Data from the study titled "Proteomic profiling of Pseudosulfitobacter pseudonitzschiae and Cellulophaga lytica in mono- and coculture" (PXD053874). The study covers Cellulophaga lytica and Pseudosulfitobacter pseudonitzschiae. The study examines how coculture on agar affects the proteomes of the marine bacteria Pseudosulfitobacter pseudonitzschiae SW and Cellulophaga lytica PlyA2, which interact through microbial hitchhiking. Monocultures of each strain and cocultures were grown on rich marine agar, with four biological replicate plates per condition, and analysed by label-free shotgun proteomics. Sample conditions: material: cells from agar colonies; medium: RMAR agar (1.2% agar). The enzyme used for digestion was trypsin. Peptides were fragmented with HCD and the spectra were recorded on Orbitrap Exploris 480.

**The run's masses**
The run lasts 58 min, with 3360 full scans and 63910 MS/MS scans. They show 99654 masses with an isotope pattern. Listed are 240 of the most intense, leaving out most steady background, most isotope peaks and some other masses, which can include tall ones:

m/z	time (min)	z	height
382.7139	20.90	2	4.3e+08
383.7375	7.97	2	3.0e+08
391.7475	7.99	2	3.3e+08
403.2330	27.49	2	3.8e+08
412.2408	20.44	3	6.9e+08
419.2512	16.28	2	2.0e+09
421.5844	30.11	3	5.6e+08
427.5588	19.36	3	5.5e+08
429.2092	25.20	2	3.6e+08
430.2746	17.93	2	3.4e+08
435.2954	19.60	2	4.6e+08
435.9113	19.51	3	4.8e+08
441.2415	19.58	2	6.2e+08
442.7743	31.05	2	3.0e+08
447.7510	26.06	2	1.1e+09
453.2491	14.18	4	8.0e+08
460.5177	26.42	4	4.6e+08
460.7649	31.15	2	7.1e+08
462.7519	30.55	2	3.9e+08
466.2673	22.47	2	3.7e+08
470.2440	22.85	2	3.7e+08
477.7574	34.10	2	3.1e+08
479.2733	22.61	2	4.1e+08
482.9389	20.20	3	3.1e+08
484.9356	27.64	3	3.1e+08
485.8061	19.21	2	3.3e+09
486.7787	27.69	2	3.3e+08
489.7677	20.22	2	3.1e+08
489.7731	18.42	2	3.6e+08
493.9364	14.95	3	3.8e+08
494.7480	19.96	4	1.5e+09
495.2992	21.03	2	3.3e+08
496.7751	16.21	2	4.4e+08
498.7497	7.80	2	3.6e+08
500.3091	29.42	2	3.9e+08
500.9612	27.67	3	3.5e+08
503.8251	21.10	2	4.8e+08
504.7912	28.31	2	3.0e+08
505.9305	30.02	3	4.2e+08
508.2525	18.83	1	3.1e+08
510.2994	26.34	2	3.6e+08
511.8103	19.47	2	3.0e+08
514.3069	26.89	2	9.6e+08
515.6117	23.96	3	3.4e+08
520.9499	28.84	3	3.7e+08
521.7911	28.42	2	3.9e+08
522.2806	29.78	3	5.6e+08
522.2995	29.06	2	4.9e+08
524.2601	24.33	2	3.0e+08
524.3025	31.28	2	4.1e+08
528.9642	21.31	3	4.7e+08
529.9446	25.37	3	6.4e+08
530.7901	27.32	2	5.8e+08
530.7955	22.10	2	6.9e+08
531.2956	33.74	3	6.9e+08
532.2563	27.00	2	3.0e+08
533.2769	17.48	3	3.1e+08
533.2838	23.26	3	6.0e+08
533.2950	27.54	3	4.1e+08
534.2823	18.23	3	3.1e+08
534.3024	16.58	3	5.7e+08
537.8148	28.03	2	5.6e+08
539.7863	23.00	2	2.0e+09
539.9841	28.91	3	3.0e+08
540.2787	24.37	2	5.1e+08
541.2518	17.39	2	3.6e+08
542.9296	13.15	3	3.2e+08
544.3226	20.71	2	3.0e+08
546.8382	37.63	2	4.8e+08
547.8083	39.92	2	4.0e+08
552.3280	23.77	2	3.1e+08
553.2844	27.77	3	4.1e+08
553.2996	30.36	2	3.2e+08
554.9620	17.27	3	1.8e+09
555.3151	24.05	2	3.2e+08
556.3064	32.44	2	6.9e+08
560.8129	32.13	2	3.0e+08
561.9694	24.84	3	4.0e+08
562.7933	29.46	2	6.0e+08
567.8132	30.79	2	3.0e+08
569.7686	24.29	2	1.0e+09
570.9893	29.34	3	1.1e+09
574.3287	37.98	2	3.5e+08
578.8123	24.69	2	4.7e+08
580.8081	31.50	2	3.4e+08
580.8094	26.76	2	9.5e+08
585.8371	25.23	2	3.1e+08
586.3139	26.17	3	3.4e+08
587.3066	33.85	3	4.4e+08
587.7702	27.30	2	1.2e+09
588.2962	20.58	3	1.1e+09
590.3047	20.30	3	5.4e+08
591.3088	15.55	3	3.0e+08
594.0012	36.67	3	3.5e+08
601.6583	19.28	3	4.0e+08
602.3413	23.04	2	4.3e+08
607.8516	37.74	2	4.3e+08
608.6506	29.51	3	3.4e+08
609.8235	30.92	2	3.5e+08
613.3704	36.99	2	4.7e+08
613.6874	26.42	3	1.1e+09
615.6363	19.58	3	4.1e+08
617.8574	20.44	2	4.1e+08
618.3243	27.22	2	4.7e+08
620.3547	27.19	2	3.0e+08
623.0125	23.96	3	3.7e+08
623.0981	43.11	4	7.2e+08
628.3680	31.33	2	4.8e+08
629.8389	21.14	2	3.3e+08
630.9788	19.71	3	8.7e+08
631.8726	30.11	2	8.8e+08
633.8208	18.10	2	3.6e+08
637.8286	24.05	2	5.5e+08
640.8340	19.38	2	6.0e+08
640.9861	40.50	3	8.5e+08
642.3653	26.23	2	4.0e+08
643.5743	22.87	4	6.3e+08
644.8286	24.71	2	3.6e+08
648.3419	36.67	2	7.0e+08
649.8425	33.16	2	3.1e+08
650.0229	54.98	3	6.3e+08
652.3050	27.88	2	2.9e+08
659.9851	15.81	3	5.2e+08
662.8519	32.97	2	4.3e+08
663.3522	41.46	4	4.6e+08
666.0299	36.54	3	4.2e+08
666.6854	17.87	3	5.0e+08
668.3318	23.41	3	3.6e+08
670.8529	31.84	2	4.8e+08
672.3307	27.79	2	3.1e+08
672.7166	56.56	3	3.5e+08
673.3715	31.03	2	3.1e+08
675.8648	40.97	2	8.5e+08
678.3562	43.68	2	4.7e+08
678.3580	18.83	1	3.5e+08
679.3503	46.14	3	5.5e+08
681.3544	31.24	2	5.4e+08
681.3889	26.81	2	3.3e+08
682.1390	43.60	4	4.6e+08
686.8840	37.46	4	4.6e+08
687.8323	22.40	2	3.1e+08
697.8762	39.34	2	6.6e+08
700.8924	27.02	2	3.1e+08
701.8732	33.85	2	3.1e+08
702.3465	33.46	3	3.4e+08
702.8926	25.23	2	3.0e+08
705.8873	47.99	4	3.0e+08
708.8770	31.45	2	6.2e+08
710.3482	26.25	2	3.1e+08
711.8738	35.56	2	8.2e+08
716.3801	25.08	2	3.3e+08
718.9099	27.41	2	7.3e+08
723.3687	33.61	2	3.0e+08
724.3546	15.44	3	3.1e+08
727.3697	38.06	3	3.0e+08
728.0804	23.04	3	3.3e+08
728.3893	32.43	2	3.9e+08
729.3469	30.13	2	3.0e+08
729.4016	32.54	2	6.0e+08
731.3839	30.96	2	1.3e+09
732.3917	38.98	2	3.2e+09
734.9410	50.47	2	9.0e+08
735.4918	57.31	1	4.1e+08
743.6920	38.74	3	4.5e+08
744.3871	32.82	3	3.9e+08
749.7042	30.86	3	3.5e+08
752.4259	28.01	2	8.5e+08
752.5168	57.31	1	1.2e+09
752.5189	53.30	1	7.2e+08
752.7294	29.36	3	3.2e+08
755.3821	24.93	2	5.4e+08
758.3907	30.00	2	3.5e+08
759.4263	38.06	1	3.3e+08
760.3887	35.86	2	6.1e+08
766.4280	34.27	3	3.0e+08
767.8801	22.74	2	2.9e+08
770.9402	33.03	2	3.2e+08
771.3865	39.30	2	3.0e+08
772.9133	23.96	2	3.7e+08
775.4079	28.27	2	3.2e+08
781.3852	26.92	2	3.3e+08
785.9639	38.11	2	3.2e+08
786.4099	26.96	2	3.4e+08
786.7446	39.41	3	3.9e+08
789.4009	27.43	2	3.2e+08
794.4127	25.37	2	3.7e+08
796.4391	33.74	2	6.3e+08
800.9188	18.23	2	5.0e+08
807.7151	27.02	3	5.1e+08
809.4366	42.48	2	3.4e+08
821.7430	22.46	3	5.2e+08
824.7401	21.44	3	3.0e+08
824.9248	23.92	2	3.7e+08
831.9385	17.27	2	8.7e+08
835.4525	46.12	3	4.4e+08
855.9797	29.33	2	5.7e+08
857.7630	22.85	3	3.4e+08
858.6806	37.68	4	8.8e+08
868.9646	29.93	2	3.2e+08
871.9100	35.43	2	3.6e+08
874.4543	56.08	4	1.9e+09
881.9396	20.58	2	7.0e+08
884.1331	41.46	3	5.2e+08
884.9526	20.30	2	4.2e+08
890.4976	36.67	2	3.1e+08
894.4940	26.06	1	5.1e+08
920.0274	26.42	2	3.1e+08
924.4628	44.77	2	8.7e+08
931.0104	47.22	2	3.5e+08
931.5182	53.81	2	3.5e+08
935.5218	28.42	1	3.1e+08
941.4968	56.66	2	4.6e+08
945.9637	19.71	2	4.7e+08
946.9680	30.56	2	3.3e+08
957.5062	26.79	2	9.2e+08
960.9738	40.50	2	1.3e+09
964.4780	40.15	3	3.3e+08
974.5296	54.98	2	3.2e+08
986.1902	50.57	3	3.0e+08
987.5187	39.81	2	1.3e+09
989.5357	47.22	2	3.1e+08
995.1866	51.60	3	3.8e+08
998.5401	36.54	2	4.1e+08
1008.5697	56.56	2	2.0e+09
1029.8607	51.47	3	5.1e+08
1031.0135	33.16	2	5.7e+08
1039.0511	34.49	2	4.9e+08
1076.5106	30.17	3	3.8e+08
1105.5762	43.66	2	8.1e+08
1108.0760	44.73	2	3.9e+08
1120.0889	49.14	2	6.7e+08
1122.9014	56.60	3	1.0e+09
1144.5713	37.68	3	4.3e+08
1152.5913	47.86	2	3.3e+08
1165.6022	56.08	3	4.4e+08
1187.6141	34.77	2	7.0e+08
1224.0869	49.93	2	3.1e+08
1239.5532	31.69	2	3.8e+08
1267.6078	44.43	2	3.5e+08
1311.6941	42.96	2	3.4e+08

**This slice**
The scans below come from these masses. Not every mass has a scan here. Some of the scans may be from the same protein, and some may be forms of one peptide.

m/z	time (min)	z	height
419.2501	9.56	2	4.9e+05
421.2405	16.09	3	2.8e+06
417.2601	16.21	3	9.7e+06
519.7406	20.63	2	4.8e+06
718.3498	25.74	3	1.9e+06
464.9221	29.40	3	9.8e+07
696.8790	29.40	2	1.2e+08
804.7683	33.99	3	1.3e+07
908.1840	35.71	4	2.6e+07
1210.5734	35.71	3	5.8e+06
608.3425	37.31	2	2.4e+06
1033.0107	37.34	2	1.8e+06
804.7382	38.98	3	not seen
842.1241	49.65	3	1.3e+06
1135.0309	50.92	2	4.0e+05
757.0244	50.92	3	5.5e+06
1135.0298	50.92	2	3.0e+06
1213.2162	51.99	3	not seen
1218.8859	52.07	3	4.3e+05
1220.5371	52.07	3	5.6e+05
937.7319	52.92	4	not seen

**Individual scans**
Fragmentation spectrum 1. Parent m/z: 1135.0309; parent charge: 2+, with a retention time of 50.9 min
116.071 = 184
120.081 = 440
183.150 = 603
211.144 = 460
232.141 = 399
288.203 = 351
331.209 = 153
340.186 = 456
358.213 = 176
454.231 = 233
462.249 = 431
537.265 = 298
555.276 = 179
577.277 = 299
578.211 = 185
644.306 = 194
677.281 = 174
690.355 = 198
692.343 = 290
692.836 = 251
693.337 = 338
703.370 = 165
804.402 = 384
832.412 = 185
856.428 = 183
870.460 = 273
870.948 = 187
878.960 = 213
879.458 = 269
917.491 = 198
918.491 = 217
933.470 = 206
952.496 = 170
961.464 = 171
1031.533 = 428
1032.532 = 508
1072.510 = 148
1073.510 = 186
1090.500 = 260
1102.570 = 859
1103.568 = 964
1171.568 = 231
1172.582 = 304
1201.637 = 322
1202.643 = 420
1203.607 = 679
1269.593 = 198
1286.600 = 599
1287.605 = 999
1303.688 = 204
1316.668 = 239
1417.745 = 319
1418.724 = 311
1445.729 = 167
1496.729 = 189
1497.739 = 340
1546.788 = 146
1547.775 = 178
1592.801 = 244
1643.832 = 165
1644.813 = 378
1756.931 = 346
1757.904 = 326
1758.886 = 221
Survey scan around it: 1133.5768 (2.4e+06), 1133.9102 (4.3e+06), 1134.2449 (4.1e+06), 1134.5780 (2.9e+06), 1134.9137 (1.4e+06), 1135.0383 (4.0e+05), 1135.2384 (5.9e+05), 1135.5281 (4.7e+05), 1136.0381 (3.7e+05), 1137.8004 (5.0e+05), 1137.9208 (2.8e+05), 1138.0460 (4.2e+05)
Leading candidate: DAFDEVFEILEEEKGDDLR
Probability correct: 99%
Source protein: Hydrolase, TatD family (Celly_1824, F0RC13)
What each peak is: y10 1203.61, F immonium 120.08, y2 288.20, y9 1090.50, y13 1592.80, y11 1316.67, y9-H2O M+1 1073.51, b5 578.21, y7 832.41, b6 677.28, y8 961.46, y12 1445.73, y6 703.37, y9-H2O 1072.51
Probable second peptide in the scan: GLLGSQHYTDVDPIFPLENTVANLNIDMVGR, 3+, precursor 1133.58. Ions: y2 232.14, y3 331.21, y4 462.25, y5 577.28, y7 804.40, b8 856.43, y8 917.49, y9 1031.53, y10 1102.57, y11 1201.64, b12 1286.60

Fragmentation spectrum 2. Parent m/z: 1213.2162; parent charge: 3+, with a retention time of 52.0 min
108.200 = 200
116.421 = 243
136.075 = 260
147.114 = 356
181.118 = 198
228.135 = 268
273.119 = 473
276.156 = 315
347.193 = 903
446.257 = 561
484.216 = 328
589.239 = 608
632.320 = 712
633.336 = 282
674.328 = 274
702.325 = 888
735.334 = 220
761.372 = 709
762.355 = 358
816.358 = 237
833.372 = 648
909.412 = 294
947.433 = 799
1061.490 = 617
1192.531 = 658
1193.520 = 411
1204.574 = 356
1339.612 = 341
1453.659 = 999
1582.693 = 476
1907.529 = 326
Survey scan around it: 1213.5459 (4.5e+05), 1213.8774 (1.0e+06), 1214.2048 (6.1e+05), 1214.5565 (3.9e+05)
Leading candidate: SGQAC[+71.0371]AIMNSLGFENAYNLEGGFMNWEGEVAEK
Probability correct: 90%
Source protein: Rhodanese-like protein (Celly_0541, F0RA47)
What each peak is: y13 1453.66, y3 347.19, b7 702.33, y8 947.43, y6 632.32, y7 761.37, y10 1192.53, b8 833.37, y9 1061.49, b6 589.24, y4 446.26, y14 1582.69, b3 273.12, y1 147.11, y11 1339.61, y2 276.16, a7 674.33, NL internal 228.14, Y immonium 136.08

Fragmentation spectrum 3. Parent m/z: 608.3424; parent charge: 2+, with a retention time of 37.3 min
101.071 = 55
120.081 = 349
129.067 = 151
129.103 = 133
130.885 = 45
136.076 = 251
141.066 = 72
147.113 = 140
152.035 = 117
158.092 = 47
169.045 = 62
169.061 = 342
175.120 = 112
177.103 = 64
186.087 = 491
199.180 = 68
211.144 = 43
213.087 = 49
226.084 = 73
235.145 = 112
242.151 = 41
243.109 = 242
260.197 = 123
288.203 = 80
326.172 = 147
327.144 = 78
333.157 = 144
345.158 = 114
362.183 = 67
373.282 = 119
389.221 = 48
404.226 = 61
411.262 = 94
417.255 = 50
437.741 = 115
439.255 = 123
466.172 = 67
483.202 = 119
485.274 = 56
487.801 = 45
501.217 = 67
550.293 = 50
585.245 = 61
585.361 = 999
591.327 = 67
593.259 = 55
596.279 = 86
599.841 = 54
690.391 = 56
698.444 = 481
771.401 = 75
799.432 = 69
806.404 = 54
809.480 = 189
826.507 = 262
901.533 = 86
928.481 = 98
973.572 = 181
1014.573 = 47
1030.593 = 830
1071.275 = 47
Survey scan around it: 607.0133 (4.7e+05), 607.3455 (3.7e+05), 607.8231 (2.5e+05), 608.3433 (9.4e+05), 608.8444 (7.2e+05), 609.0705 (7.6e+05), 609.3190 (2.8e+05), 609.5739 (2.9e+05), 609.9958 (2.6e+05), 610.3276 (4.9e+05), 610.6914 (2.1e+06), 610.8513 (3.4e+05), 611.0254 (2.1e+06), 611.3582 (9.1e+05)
Leading candidate: GQGFQLPDIIK
Probability correct: 99%
Source protein: Glutamyl-tRNA synthetase (Celly_1326, F0RHB2)
What each peak is: y5 585.36, y9 1030.59, b2 186.09, y6 698.44, F immonium 120.08, b2-NH3 169.06, y7 826.51, b3 243.11, y7-NH3 809.48, y8 973.57, LPD internal 326.17, QGF internal 333.16, y1 147.11, y1-H2O 129.10, LPDI internal 439.26, y2 260.20, y3 373.28, b3-NH3 226.08, Q immonium 101.07, PD internal 213.09, FQL internal 389.22, a2 158.09, LP internal 211.14, QL internal 242.15

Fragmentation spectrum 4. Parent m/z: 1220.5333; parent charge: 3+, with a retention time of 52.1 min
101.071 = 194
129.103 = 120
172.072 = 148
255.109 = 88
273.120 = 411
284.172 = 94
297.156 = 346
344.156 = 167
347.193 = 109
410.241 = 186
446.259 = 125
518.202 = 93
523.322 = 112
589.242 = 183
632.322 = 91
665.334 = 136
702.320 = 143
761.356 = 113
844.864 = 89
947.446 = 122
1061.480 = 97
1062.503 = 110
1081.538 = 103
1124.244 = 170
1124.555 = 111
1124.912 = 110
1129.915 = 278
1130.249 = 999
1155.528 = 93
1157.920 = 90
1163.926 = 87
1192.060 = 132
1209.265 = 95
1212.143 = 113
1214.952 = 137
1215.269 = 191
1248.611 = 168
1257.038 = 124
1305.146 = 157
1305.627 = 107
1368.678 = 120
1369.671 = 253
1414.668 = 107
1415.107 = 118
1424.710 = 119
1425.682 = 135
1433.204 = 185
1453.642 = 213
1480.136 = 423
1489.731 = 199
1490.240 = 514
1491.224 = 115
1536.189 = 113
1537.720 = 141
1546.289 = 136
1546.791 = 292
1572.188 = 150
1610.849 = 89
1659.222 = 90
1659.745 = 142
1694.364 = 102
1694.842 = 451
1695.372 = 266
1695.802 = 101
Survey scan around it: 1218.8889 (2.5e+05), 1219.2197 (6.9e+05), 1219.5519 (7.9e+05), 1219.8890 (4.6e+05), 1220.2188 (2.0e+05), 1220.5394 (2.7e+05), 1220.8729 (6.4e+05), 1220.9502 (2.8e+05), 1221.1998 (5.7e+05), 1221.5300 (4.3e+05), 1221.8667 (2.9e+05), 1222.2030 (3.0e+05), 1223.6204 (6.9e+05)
Leading candidate: SGQAC[Propionamide]AIMNSLGFENAYNLEGGFMNWEGEVAEK + a sodium ion in place of a proton (+21.982 Da) (site open)
Probability correct: 40%
Source protein: Rhodanese-like protein (Celly_0541, F0RA47), if the peptide is right
What each peak is: b3 273.12, y13 1453.64, Q immonium 101.07, b6 589.24, b4 344.16, b7 702.32, y4 446.26, y22++ 1257.04, y8 947.45, y1-H2O 129.10, y7 761.36, y27++ 1536.19, y3 347.19, y15 1695.80, y9 1061.48, b5 518.20, y6 632.32, b3-H2O 255.11

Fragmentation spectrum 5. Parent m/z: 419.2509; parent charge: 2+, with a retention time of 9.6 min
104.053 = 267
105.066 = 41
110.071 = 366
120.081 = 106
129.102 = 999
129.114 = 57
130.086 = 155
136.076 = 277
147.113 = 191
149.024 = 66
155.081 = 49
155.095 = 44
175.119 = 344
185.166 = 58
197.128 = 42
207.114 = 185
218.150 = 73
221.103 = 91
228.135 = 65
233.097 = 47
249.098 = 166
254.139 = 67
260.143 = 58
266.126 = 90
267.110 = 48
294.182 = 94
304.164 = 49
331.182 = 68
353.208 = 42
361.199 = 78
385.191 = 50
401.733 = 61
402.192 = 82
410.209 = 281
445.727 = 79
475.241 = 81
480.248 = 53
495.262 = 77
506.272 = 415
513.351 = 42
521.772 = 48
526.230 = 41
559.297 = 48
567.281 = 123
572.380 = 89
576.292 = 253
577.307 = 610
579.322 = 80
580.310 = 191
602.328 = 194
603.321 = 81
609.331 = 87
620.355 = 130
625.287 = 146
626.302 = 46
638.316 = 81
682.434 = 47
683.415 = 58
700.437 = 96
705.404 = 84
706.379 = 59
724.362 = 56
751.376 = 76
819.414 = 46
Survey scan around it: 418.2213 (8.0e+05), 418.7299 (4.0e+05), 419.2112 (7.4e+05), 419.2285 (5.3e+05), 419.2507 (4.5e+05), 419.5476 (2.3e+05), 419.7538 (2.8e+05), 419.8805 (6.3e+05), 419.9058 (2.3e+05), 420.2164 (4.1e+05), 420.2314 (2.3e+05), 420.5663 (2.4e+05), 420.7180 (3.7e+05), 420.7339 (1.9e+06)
Leading candidate: HQIQLAK
Probability correct: 85%
Source protein: Hydrolase, TatD family (Celly_1824, F0RC13)
What each peak is: y1-H2O 129.10, H immonium 110.07, y1 147.11, b2-NH3 249.10, y1-NH3 130.09, b5 620.36, y6 700.44, b2 266.13, y5 572.38, b5-NH3 603.32, b3-H2O 361.20, y2 218.15, b4++ 254.14, y6-NH3 683.42

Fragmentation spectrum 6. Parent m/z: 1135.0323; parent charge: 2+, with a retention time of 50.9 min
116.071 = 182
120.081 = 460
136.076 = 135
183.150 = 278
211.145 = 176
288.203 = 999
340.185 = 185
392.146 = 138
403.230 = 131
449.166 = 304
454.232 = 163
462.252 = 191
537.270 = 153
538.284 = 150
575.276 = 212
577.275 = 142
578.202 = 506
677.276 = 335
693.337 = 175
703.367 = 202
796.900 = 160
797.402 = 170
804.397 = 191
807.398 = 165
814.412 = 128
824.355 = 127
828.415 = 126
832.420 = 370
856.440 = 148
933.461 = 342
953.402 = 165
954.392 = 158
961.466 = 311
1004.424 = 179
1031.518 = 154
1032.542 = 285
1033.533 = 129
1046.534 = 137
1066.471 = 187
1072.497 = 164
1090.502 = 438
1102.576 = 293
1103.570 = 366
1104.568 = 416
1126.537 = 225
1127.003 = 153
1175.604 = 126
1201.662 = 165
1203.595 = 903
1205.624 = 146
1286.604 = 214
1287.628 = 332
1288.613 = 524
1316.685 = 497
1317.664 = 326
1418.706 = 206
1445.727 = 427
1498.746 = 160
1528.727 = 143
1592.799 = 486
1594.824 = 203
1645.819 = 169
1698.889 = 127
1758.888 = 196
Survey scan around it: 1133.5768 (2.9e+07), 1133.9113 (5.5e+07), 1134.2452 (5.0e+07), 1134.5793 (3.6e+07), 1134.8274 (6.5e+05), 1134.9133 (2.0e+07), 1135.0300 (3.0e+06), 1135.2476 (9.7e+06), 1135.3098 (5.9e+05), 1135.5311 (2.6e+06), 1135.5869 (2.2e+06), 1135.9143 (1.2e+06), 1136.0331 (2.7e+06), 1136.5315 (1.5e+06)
Same precursor as scan 1 and at about the same time. Recurring here: scan 1's y6, y7, y8, y9, y10, y11, y12 and y13.
Leading candidate: DAFDEVFEILEEEKGDDLR
Probability correct: 99%
Source protein: Hydrolase, TatD family (Celly_1824, F0RC13)
What each peak is: y2 288.20, y10 1203.60, b5 578.20, y11 1316.69, y13 1592.80, F immonium 120.08, y9 1090.50, y12 1445.73, y7 832.42, b6 677.28, y8 961.47, b4 449.17, parent-NH3++ 1126.54, y5 575.28, y6 703.37, b9 1066.47, y13++ M+1 797.40, b8 953.40, y9-H2O 1072.50, y13++ 796.90, FDE internal 392.15, y3 403.23, y7-H2O 814.41, b7 824.36
Probable second peptide in the scan: GLLGSQHYTDVDPIFPLENTVANLNIDMVGR, 3+, precursor 1133.58. Ions: y4 462.25, y5 577.28, b8 856.44, y10 1102.58, b12 1286.60

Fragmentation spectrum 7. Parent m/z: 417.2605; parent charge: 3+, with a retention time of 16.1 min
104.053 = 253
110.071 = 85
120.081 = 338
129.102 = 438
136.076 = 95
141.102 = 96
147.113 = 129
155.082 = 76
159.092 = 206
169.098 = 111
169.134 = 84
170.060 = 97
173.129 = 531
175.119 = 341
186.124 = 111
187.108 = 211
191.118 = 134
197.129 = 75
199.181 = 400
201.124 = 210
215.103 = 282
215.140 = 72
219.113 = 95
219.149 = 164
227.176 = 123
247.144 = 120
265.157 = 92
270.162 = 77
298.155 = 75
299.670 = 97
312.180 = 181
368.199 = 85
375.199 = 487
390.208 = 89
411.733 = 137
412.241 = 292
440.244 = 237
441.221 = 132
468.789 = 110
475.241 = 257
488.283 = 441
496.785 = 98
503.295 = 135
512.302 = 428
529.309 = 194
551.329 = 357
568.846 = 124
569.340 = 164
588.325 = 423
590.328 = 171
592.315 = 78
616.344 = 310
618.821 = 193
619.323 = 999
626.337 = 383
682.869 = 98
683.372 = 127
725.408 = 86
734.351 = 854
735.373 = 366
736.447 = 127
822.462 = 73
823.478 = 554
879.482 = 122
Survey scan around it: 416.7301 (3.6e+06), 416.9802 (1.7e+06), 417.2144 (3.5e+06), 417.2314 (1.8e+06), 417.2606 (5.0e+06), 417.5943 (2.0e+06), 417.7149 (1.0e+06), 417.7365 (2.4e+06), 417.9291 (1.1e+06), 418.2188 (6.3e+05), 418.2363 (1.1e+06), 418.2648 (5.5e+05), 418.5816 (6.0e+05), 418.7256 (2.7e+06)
Leading candidate: ILSISGKPGLHK
Probability correct: 99%
Source protein: Uncharacterized protein (Celly_0074, F0RFG7)
What each peak is: y8 823.48, y1-H2O 129.10, y10++ 512.30, a2 199.18, y5 551.33, y8++ 412.24, y10-H2O++ 503.30, y1 147.11, y7 736.45, y11++ 568.85, b2 227.18, y9++ 468.79, H immonium 110.07
Probable second peptide in the scan: IWKEDIGPVGKEHR, 4+, precursor 416.73. Ions: y1 175.12, y2 312.18, y3 441.22, y5 626.34, y6 725.41, y7 822.46, y8 879.48

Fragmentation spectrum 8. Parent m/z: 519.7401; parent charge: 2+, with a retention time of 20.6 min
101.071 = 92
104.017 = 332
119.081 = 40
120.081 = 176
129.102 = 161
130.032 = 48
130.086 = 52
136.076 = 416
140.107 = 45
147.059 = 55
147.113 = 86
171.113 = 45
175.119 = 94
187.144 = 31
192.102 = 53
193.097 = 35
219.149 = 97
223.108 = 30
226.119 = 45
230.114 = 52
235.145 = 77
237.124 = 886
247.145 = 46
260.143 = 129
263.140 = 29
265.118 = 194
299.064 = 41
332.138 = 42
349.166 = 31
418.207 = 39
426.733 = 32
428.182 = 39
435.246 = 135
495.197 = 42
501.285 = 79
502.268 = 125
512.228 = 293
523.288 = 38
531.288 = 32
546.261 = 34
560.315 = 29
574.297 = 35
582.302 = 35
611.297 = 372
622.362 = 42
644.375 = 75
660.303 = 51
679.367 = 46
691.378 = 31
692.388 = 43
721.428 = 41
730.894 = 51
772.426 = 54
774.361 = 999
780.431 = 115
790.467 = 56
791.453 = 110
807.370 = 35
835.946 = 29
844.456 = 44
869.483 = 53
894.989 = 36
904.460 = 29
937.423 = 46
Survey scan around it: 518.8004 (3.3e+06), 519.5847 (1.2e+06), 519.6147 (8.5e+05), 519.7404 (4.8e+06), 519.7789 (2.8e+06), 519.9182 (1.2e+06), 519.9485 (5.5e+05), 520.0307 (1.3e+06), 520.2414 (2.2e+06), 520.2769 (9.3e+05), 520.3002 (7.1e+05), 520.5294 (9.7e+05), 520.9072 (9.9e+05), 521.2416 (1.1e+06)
Leading candidate: TYYVYC[+71.0371]R
Probability correct: 90%
Source protein: Rhodanese-like protein (Celly_0541, F0RA47)
What each peak is: y5 774.36, a2 237.12, Y immonium 136.08, y4 611.30, y3 512.23, b2 265.12, y1 175.12, YV-CO internal 235.15, y6 937.42, y2-NH3 332.14, b3 428.18, y2 349.17, YV internal 263.14

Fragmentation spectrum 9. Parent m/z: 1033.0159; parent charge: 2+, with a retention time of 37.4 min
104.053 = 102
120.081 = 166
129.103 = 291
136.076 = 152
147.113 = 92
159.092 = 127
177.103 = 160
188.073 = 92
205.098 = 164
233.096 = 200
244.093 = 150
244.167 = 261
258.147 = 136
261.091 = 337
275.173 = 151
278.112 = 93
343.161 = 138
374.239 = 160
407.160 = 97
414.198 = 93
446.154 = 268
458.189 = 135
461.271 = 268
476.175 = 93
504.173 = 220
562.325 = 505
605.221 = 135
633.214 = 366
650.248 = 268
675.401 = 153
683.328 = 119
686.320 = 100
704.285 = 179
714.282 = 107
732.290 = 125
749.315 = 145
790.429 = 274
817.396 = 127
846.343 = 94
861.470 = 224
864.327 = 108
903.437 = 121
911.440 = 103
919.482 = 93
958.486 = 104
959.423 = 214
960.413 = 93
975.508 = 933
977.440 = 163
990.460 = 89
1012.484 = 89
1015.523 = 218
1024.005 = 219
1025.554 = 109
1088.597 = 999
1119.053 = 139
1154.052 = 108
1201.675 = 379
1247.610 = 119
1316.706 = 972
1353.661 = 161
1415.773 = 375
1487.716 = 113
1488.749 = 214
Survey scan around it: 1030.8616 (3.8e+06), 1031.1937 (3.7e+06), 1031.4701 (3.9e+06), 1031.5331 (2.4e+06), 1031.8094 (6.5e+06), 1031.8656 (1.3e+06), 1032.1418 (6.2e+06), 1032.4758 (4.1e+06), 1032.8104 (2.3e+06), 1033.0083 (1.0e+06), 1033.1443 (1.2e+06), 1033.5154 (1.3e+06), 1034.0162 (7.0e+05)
Leading candidate: GFSDNEVDIINADITSVQK
Probability correct: 99%
Source protein: Outer membrane protein beta-barrel domain-containing protein (Celly_0400, F0RIA9)
What each peak is: y10 1088.60, y12 1316.71, y9 975.51, y5 562.33, y11 1201.68, y13 1415.77, b6-NH3 633.21, y1-H2O 129.10, y7 790.43, SDNE internal 446.15, y4 461.27, b6 650.25, y8 861.47, b5-NH3 504.17, parent-H2O++ 1024.01, b9-H2O 959.42, F immonium 120.08, b2 205.10, b9 977.44, a2 177.10, y3 374.24, y6 675.40, y2 275.17, NE internal 244.09, b7 749.32, NEV internal 343.16, y2-NH3 258.15, DNEV internal 458.19, b7-NH3 732.29, b8 864.33, y9-NH3 958.49, b4 407.16, b8-H2O 846.34, INAD internal 414.20, b9-NH3 960.41, y1 147.11

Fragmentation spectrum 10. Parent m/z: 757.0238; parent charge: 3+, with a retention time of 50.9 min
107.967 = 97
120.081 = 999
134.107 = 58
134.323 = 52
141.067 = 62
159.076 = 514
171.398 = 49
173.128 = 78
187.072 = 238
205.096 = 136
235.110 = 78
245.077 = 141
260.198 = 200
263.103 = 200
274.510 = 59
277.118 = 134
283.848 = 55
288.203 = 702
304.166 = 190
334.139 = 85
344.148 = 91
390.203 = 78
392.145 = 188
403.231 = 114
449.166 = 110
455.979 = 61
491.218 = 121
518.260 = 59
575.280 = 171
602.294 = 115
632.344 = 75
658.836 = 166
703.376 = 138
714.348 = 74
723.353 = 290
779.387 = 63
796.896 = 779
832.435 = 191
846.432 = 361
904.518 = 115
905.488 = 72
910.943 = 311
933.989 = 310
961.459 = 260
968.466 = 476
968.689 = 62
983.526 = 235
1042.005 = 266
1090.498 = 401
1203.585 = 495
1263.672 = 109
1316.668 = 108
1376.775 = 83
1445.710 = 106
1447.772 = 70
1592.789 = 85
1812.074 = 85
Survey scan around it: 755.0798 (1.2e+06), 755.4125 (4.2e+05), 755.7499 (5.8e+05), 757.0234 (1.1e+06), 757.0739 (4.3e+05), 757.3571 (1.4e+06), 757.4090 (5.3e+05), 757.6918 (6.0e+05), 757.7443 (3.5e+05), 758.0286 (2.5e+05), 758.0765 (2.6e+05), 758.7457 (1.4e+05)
The same neutral mass as scan 6, at another charge and at about the same time. The peaks in common include scan 6's y6, y8, y9, y10, y11, y12, y13 and y13++.
Leading candidate: DAFDEVFEILEEEKGDDLR
Probability correct: 99%
Source protein: Hydrolase, TatD family (Celly_1824, F0RC13)
What each peak is: F immonium 120.08, y13++ 796.90, y2 288.20, a2 159.08, y10 1203.59, y16++ 968.47, y9 1090.50, y14++ 846.43, y15++ 910.94, y12++ 723.35, y17++ 1042.01, y8 961.46, b2 187.07, FD internal 263.10, FDE internal 392.15, y5 575.28, y11++ 658.84, DE internal 245.08, y6 703.38, FE internal 277.12, y10++ 602.29, y3 403.23, b4 449.17, y11 1316.67, y12 1445.71, DEV internal 344.15, y13 1592.79, b3 334.14, FEI internal 390.20, FD-CO internal 235.11, y12-H2O++ 714.35, y4 518.26

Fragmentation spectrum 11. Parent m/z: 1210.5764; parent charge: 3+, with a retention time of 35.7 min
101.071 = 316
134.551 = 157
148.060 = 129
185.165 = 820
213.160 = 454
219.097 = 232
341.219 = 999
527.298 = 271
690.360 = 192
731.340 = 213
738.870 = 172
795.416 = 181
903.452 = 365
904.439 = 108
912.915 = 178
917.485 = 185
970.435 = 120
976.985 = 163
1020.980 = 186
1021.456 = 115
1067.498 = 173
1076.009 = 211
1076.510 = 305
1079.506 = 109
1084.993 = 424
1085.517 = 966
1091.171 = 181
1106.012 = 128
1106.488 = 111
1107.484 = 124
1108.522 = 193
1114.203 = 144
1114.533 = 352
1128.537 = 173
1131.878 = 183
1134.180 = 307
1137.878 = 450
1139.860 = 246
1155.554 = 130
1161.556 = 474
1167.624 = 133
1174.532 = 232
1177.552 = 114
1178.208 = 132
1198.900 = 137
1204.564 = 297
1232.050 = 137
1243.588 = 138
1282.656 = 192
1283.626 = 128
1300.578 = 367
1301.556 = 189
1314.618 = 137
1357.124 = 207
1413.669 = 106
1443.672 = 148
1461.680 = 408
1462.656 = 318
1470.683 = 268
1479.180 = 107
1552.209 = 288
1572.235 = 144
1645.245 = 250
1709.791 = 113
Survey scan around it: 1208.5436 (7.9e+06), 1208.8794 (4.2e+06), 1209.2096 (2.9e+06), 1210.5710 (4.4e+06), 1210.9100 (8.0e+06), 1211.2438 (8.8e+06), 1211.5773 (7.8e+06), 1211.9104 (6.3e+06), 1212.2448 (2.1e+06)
Leading candidate: VIQWYNLLHDHGITDFSEPKENKETEESAAE
Probability correct: 99%
Source protein: Uncharacterized protein (Celly_0074, F0RFG7)
What each peak is: b3 341.22, a2 185.17, b2 213.16, y13 1461.68, y23++ 1300.58, b15++ 903.45, Q immonium 101.07, b18-NH3++ 1076.51, parent-H2O+++ 1204.56, y27++ 1552.21, b4 527.30, y26++ 1470.68, y28++ 1645.25, y29+++ 1139.86, y21++ 1174.53, y2 219.10, y13++ 731.34, b18-H2O++ 1076.01, y24++ 1357.12, b10 1282.66, b5 690.36, b7 917.49, b13++ 795.42, y16++ 912.92, b12++ 738.87, b16++ 976.99, y13-H2O 1443.67, y22++ 1232.05, b9 1167.62, y1 148.06, y20++ 1106.01, y10 1107.48, y17++ 970.44, y30+++ 1177.55, y25++ 1413.67

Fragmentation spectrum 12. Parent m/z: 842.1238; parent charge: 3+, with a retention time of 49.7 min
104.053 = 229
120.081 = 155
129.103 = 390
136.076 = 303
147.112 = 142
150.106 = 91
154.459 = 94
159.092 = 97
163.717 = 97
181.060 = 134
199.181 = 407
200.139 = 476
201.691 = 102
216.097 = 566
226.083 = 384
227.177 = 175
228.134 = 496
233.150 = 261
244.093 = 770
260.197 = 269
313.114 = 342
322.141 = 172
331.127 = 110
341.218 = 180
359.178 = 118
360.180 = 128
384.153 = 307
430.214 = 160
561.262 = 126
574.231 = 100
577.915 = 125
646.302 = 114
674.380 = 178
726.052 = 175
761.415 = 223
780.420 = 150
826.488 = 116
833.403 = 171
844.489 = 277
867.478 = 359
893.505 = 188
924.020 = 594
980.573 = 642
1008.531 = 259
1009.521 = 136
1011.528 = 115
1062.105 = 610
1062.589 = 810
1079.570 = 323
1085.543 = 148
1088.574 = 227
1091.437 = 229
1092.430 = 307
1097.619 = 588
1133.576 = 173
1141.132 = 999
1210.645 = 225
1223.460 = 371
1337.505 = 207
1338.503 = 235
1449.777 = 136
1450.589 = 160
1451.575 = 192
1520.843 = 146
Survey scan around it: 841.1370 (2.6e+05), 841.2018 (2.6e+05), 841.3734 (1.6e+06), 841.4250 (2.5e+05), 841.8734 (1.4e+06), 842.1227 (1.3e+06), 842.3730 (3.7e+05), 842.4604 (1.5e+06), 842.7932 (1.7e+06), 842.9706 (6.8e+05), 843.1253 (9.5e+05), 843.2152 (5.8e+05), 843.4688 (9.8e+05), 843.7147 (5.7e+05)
Leading candidate: NESAYLINVAEKLADIYNKDIK
Probability correct: 90%
Source protein: Hydrolase, TatD family (Celly_1824, F0RC13)
What each peak is: y20++ 1141.13, b2 244.09, y17++ 980.57, y18++ 1062.11, y16++ 924.02, y19++ 1097.62, a2 216.10, IN internal 228.13, IN-CO internal 200.14, LI-CO internal 199.18, y1-H2O 129.10, b2-H2O 226.08, y15++ 867.48, b3-H2O 313.11, y9 1079.57, b4-H2O 384.15, Y immonium 136.08, y2 260.20, y8 1008.53, y7 893.51, LIN internal 341.22, LI internal 227.18, SAY internal 322.14, y6 780.42, y13 1520.84, y1 147.11, y12 1449.78, b18++ 1011.53, b3 331.13

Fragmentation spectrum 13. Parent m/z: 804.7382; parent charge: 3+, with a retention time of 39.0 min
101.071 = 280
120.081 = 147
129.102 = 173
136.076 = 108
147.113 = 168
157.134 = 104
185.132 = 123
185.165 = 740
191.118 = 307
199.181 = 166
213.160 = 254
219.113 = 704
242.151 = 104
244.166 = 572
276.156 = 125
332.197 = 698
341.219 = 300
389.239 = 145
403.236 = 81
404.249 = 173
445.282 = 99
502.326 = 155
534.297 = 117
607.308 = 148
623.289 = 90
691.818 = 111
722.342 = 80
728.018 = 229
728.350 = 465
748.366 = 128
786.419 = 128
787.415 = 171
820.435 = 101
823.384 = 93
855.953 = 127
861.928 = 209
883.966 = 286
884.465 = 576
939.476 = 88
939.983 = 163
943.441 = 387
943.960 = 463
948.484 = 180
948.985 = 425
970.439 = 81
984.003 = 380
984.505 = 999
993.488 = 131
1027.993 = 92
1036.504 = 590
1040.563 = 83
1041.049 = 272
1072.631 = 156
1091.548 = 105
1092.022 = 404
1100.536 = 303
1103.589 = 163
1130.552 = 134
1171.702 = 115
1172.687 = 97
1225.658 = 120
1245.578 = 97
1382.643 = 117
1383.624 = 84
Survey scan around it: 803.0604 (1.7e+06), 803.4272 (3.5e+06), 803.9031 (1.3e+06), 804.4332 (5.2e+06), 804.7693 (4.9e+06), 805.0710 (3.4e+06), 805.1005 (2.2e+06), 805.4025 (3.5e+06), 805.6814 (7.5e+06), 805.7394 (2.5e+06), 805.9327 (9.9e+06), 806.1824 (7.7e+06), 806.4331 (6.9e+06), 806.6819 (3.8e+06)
Against scan 11, this peptide measures about 1217.51 Da lighter. The peaks in common include scan 11's b2 and b3. Shifted by that mass, divided by the ion's charge: scan 11's y13 to 244.17 (y2 here), y22++ to 623.29 (y11++ here), y23++ to 691.82 (y12++ here), y24++ to 748.37 (y13++ here), y26++ to 861.93 (y15++ here).
Leading candidate: VIQWYNLLHDHGITDFSEPK
Probability correct: 99%
Source protein: Uncharacterized protein (Celly_0074, F0RFG7)
What each peak is: a2 185.17, y17++ 1036.50, y2 244.17, y18-NH3++ 1092.02, y18++ 1100.54, b3 341.22, Q immonium 101.07, b2 213.16, y15++ 861.93, y1-H2O 129.10, y1 147.11, y5 607.31, F immonium 120.08, y10 1130.55, y9 993.49, b13-H2O++ 786.42, y13++ 748.37, y12 1382.64, y12++ 691.82, Y immonium 136.08, y11 1245.58, y7 823.38, y17-NH3++ 1027.99, y11++ 623.29, y6 722.34

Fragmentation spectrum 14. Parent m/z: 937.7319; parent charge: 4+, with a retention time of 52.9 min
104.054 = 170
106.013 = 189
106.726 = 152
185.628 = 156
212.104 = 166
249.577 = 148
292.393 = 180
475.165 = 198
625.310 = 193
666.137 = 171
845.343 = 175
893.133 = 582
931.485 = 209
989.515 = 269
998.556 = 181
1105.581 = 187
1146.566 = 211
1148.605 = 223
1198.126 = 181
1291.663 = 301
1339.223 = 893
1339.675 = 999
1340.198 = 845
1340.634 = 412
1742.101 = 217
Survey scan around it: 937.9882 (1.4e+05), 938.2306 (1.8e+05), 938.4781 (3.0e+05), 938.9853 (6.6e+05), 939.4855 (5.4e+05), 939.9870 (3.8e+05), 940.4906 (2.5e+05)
Leading candidate: TEDEIAEGIIPNAVNIDIYKGQDFIDELEKLDK
Probability correct: 60%
Source protein: Rhodanese-like protein (Celly_0541, F0RA47), if the peptide is right
What each peak is: y23+++ 893.13, y8 989.52, y19++ 1148.61, b4 475.17, y20++ 1198.13, b8 845.34

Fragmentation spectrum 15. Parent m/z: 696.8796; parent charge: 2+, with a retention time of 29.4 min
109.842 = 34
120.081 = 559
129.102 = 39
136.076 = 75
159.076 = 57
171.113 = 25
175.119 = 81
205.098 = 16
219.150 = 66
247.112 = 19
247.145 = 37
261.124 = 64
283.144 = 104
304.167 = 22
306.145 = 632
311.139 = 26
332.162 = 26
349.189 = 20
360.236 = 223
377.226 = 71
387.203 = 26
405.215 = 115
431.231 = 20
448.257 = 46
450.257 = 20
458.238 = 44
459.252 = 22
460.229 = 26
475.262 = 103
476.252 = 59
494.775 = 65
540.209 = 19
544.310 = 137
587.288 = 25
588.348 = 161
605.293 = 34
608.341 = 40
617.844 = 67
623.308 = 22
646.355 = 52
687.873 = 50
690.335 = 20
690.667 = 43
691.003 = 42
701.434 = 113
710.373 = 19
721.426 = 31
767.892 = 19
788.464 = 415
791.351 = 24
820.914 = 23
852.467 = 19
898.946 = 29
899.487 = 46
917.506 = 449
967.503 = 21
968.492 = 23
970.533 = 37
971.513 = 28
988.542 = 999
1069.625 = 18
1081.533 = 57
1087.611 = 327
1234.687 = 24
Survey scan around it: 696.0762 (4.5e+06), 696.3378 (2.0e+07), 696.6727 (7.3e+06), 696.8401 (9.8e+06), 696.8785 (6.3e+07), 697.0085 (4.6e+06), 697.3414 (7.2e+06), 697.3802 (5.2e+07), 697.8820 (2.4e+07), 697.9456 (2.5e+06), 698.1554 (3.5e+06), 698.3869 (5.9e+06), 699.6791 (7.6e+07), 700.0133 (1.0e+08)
Leading candidate: TGFVAESLLDGKR
Probability correct: 99%
Source protein: Uncharacterized protein (Celly_0074, F0RFG7)
What each peak is: y9 988.54, b3 306.15, F immonium 120.08, y8 917.51, y7 788.46, y10 1087.61, y3 360.24, y5 588.35, y10++ 544.31, b4 405.22, y6 701.43, y4 475.26, y1 175.12, y11++ 617.84, FV-CO internal 219.15, y9++ 494.78, b5 476.25, b2 159.08, y12++ 646.36, parent-H2O++ 687.87, a5 448.26, b5-H2O 458.24, y9-H2O 970.53, FV internal 247.15, b6 605.29, y9-NH3 971.51, b4-H2O 387.20, VA internal 171.11, b6-H2O 587.29, y11 1234.69, GFV internal 304.17, y8++ 459.25, GF internal 205.10

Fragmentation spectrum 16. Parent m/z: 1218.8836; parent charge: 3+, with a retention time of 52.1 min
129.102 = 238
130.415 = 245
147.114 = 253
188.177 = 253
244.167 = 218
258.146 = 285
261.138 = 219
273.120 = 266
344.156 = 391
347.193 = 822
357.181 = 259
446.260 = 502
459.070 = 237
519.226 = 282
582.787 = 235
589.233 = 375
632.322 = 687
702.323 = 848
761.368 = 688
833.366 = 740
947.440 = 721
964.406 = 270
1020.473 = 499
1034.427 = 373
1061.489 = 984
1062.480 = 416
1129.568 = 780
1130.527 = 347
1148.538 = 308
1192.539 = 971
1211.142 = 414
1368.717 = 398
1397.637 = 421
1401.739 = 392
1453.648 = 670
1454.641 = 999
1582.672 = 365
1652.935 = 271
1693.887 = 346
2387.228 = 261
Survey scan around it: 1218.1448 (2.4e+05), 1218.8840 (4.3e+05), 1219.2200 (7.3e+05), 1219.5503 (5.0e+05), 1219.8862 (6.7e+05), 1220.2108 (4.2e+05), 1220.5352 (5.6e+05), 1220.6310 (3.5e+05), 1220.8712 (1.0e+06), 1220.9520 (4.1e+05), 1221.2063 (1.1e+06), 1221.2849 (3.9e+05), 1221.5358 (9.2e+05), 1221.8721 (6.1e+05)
Leading candidate: SGQAC[+71.0371]AIM[+15.9949]NSLGFENAYNLEGGFMNWEGEVAEK isolated at M+1
Probability correct: 75%
Close rivals: SGQAC[+71.0371]AIM[+15.9949]N[+0.9840]SLGFENAYNLEGGFMNWEGEVAEK - 5%
Source protein: Rhodanese-like protein (Celly_0541, F0RA47), if the peptide is right
What each peak is, assuming the first: y13 M+1 1454.64, y9 1061.49, y10 1192.54, b7 702.32, y3 347.19, y8 947.44, y7 761.37, y6 632.32, y13 1453.65, y4 446.26, b4 344.16, b6 589.23, y14 1582.67, y2-H2O 258.15, b3 273.12, y1 147.11, y1-H2O 129.10

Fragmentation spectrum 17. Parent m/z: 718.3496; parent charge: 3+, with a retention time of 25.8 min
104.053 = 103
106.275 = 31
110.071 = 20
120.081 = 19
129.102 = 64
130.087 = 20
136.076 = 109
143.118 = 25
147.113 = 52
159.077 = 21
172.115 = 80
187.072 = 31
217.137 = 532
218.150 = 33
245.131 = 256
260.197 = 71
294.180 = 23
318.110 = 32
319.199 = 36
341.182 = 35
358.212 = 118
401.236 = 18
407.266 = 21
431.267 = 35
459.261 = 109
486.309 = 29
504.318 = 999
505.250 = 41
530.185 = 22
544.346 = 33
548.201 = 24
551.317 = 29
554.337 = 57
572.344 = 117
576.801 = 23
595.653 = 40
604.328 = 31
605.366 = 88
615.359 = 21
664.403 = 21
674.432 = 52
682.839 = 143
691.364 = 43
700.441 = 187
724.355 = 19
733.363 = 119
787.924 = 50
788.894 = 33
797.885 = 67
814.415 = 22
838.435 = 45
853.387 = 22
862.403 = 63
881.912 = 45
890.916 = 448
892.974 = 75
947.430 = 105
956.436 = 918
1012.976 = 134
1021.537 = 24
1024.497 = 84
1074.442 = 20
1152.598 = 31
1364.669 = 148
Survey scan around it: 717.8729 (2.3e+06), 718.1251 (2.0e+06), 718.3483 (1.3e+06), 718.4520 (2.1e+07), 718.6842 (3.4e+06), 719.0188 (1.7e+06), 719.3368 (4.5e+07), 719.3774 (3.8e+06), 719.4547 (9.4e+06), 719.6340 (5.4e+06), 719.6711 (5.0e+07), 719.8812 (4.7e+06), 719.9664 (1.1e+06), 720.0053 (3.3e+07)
Leading candidate: DAYNDPDKNVGYHIGLYAK
Probability correct: 90%
Source protein: Outer membrane protein beta-barrel domain-containing protein (Celly_0400, F0RIA9)
What each peak is: Y immonium 136.08, y1-H2O 129.10, y1 147.11, y14++ 787.92, y2 218.15, b2 187.07, y5 551.32, y9 1021.54, a2 159.08, y6 664.40, y1-NH3 130.09, H immonium 110.07, y7++ 401.24
Probable second peptide in the scan: MIMGEETPDKGEFSVGETAK, 3+, precursor 719.34. Ions: b2 245.13, y3 319.20, y6 604.33, y7 691.36, y8 838.44, y10 1024.50, y13 1364.67

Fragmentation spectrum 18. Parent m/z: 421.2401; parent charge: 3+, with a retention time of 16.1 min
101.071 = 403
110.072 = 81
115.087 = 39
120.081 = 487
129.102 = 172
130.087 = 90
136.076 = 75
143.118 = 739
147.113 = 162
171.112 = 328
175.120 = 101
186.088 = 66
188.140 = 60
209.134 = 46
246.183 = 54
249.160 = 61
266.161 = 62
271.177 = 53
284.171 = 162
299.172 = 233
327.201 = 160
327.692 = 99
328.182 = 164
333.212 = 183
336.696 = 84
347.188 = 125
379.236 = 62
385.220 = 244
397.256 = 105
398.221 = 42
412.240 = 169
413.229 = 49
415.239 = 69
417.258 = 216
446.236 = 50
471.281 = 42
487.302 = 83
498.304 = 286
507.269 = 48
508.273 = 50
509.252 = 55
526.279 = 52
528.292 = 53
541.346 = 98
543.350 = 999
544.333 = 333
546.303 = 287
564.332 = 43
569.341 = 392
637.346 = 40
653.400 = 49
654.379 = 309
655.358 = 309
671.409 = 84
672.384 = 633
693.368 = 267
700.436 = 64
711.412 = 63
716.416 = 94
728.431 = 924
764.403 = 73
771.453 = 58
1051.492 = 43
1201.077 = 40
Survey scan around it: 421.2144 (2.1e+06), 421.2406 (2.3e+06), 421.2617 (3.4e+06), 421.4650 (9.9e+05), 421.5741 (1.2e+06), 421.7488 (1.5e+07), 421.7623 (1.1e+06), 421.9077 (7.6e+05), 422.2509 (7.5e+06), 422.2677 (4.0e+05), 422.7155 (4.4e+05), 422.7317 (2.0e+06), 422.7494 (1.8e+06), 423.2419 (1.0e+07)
Leading candidate: RVELAFENKR
Probability correct: 99%
Source protein: RagB/SusD domain-containing protein (Celly_0297, F0RHM3)
What each peak is: b2-NH3++ 120.08, b5 569.34, y4 546.30, b4 498.30, y5 693.37, b3 385.22, y3 417.26, y5++ 347.19, y1 175.12, a5 541.35, b6 716.42, y6 764.40, parent-H2O+++ 415.24, y4-H2O 528.29, y3++ 209.13
Probable second peptide in the scan: IGQPISVK, 2+, precursor 421.26. Ions: y1 147.11, b2 171.11, y2 246.18, b3 299.17, y3 333.21, y5 543.35, y6 671.41, y7 728.43

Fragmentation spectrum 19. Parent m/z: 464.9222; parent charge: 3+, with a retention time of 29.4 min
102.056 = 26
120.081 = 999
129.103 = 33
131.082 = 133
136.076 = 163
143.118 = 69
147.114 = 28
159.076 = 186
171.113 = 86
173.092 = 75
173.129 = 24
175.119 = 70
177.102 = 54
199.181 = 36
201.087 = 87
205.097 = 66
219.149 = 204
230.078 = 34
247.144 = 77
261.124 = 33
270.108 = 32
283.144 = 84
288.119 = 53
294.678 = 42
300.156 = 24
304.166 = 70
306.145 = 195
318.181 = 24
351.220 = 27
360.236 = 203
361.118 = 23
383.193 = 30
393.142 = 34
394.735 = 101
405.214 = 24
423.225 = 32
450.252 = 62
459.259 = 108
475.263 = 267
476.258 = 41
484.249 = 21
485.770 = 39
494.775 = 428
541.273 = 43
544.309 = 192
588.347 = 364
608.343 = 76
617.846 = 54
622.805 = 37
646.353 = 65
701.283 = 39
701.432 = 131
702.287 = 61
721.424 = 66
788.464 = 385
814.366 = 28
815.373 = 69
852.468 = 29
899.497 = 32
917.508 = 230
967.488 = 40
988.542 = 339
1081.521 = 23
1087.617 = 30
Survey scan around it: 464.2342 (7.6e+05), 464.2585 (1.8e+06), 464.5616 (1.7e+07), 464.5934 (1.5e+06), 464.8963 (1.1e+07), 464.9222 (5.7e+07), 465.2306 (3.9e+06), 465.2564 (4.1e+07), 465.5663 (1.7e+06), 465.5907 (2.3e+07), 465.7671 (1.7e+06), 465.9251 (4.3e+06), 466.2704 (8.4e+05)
Same neutral mass as scan 15, at another charge and at about the same time. Shared peaks include that scan's y8, y8++, y9, y9++, y10, y10++, y11++ and y12++.
Leading candidate: TGFVAESLLDGKR
Probability correct: 99%
Source protein: Uncharacterized protein (Celly_0074, F0RFG7)
What each peak is: F immonium 120.08, y9++ 494.78, y7 788.46, y5 588.35, y9 988.54, y4 475.26, y8 917.51, FV-CO internal 219.15, y3 360.24, b3 306.15, y10++ 544.31, b2 159.08, a2 131.08, y6 701.43, y8++ 459.26, y7++ 394.74, AE internal 201.09, VA internal 171.11, FV internal 247.14, AE-CO internal 173.09, GFV internal 304.17, y1 175.12, VA-CO internal 143.12, GF internal 205.10, y12++ 646.35, y8-H2O++ 450.25, GF-CO internal 177.10, y11++ 617.85, AES internal 288.12, y5++ 294.68, y9-H2O++ 485.77, AES-H2O internal 270.11, y8-H2O 899.50, y10 1087.62, y6++ 351.22, E immonium 102.06, FVA internal 318.18, VAE internal 300.16, b4 405.21

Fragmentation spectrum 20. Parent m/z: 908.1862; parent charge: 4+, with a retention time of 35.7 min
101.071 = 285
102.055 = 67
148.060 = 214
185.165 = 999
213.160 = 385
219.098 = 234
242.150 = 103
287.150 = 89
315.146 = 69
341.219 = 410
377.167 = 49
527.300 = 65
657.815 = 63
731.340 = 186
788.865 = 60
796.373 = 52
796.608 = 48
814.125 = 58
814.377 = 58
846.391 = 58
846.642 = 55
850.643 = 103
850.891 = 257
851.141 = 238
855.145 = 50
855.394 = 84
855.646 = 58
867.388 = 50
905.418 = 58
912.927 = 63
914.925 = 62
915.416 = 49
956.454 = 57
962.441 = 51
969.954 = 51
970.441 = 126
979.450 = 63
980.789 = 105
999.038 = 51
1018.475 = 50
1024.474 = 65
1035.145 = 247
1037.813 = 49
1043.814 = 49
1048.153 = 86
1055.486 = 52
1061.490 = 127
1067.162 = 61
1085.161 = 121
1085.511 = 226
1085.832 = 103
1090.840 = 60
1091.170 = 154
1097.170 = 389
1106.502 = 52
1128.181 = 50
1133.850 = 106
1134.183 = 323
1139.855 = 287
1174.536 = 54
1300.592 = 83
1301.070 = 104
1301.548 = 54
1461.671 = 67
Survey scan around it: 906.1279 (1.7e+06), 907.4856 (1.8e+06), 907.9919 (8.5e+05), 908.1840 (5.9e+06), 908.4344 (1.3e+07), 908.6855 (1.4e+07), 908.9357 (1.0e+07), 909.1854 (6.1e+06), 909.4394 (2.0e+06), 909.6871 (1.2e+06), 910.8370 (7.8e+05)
The same neutral mass as scan 11, in a different charge state and at about the same time. Shared peaks include that scan's b3, b4, y1, y2, y13, y13++, y21++ and y29+++.
Leading candidate: VIQWYNLLHDHGITDFSEPKENKETEESAAE
Probability correct: 90%
Source protein: Uncharacterized protein (Celly_0074, F0RFG7)
What each peak is: a2 185.17, b3 341.22, y28+++ 1097.17, b2 213.16, y29+++ 1139.86, Q immonium 101.07, y27+++ 1035.15, y2 219.10, y1 148.06, y13++ 731.34, y26+++ 980.79, IQ internal 242.15, QW-CO internal 287.15, y29++++ M+1 855.39, QW internal 315.15, E immonium 102.06, y13 1461.67, b4 527.30, y29++++ M+2 855.65, y21++ 1174.54, y29++++ 855.15, y23+++ 867.39, y4 377.17

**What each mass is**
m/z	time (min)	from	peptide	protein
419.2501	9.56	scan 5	HQIQLAK	Hydrolase, TatD family (F0RC13)
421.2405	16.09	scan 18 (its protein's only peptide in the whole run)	RVELAFENKR	RagB/SusD domain-containing protein (F0RHM3) (rests on one peptide)
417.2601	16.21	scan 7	ILSISGKPGLHK	Uncharacterized protein (F0RFG7)
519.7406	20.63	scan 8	TYYVYC[+71.0371]R	Rhodanese-like protein (F0RA47)
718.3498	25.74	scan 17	DAYNDPDKNVGYHIGLYAK	Outer membrane protein beta-barrel domain-containing protein (F0RIA9)
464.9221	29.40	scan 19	TGFVAESLLDGKR	Uncharacterized protein (F0RFG7)
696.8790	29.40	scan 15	TGFVAESLLDGKR	Uncharacterized protein (F0RFG7)
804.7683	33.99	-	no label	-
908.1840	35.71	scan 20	VIQWYNLLHDHGITDFSEPKENKETEESAAE	Uncharacterized protein (F0RFG7)
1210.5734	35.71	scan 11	VIQWYNLLHDHGITDFSEPKENKETEESAAE	Uncharacterized protein (F0RFG7)
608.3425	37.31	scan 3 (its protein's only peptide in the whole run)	GQGFQLPDIIK	Glutamyl-tRNA synthetase (F0RHB2) (rests on one peptide)
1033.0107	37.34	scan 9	GFSDNEVDIINADITSVQK	Outer membrane protein beta-barrel domain-containing protein (F0RIA9)
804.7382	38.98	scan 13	VIQWYNLLHDHGITDFSEPK	Uncharacterized protein (F0RFG7)
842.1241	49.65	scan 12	NESAYLINVAEKLADIYNKDIK	Hydrolase, TatD family (F0RC13)
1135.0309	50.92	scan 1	DAFDEVFEILEEEKGDDLR	Hydrolase, TatD family (F0RC13)
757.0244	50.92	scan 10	DAFDEVFEILEEEKGDDLR	Hydrolase, TatD family (F0RC13)
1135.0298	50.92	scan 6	DAFDEVFEILEEEKGDDLR	Hydrolase, TatD family (F0RC13)
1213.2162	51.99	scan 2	SGQAC[+71.0371]AIMNSLGFENAYNLEGGFMNWEGEVAEK	Rhodanese-like protein (F0RA47)
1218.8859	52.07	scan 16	SGQAC[+71.0371]AIM[+15.9949]NSLGFENAYNLEGGFMNWEGEVAEK isolated at M+1 (uncertain)	Rhodanese-like protein (F0RA47), if the peptide is right
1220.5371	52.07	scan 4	SGQAC[Propionamide]AIMNSLGFENAYNLEGGFMNWEGEVAEK, carrying a sodium ion in place of a proton (+21.982 Da) at an undetermined site (only a guess)	Rhodanese-like protein (F0RA47), if the peptide is right
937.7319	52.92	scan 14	TEDEIAEGIIPNAVNIDIYKGQDFIDELEKLDK (uncertain)	Rhodanese-like protein (F0RA47), if the peptide is right

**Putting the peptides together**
- Scans 1, 5, 6, 10 and 12: 3 peptides of Hydrolase, TatD family (Celly_1824, F0RC13). These scans cover residues 115-121, 133-151 and 218-239 of its 255 residues.
- Scans 2 and 8: 2 peptides of Rhodanese-like protein (Celly_0541, F0RA47). These scans cover residues 60-66 and 71-103 of its 103 residues. Scans 4, 14 and 16 may belong here too.
- Scans 7, 11, 13, 15, 19 and 20: 4 peptides of Uncharacterized protein (Celly_0074, F0RFG7). These scans cover residues 6-17, 24-36 and 113-143 of its 143 residues.
- Scans 9 and 17: 2 peptides of Outer membrane protein beta-barrel domain-containing protein (Celly_0400, F0RIA9). These scans cover residues 45-63 and 158-176 of its 194 residues.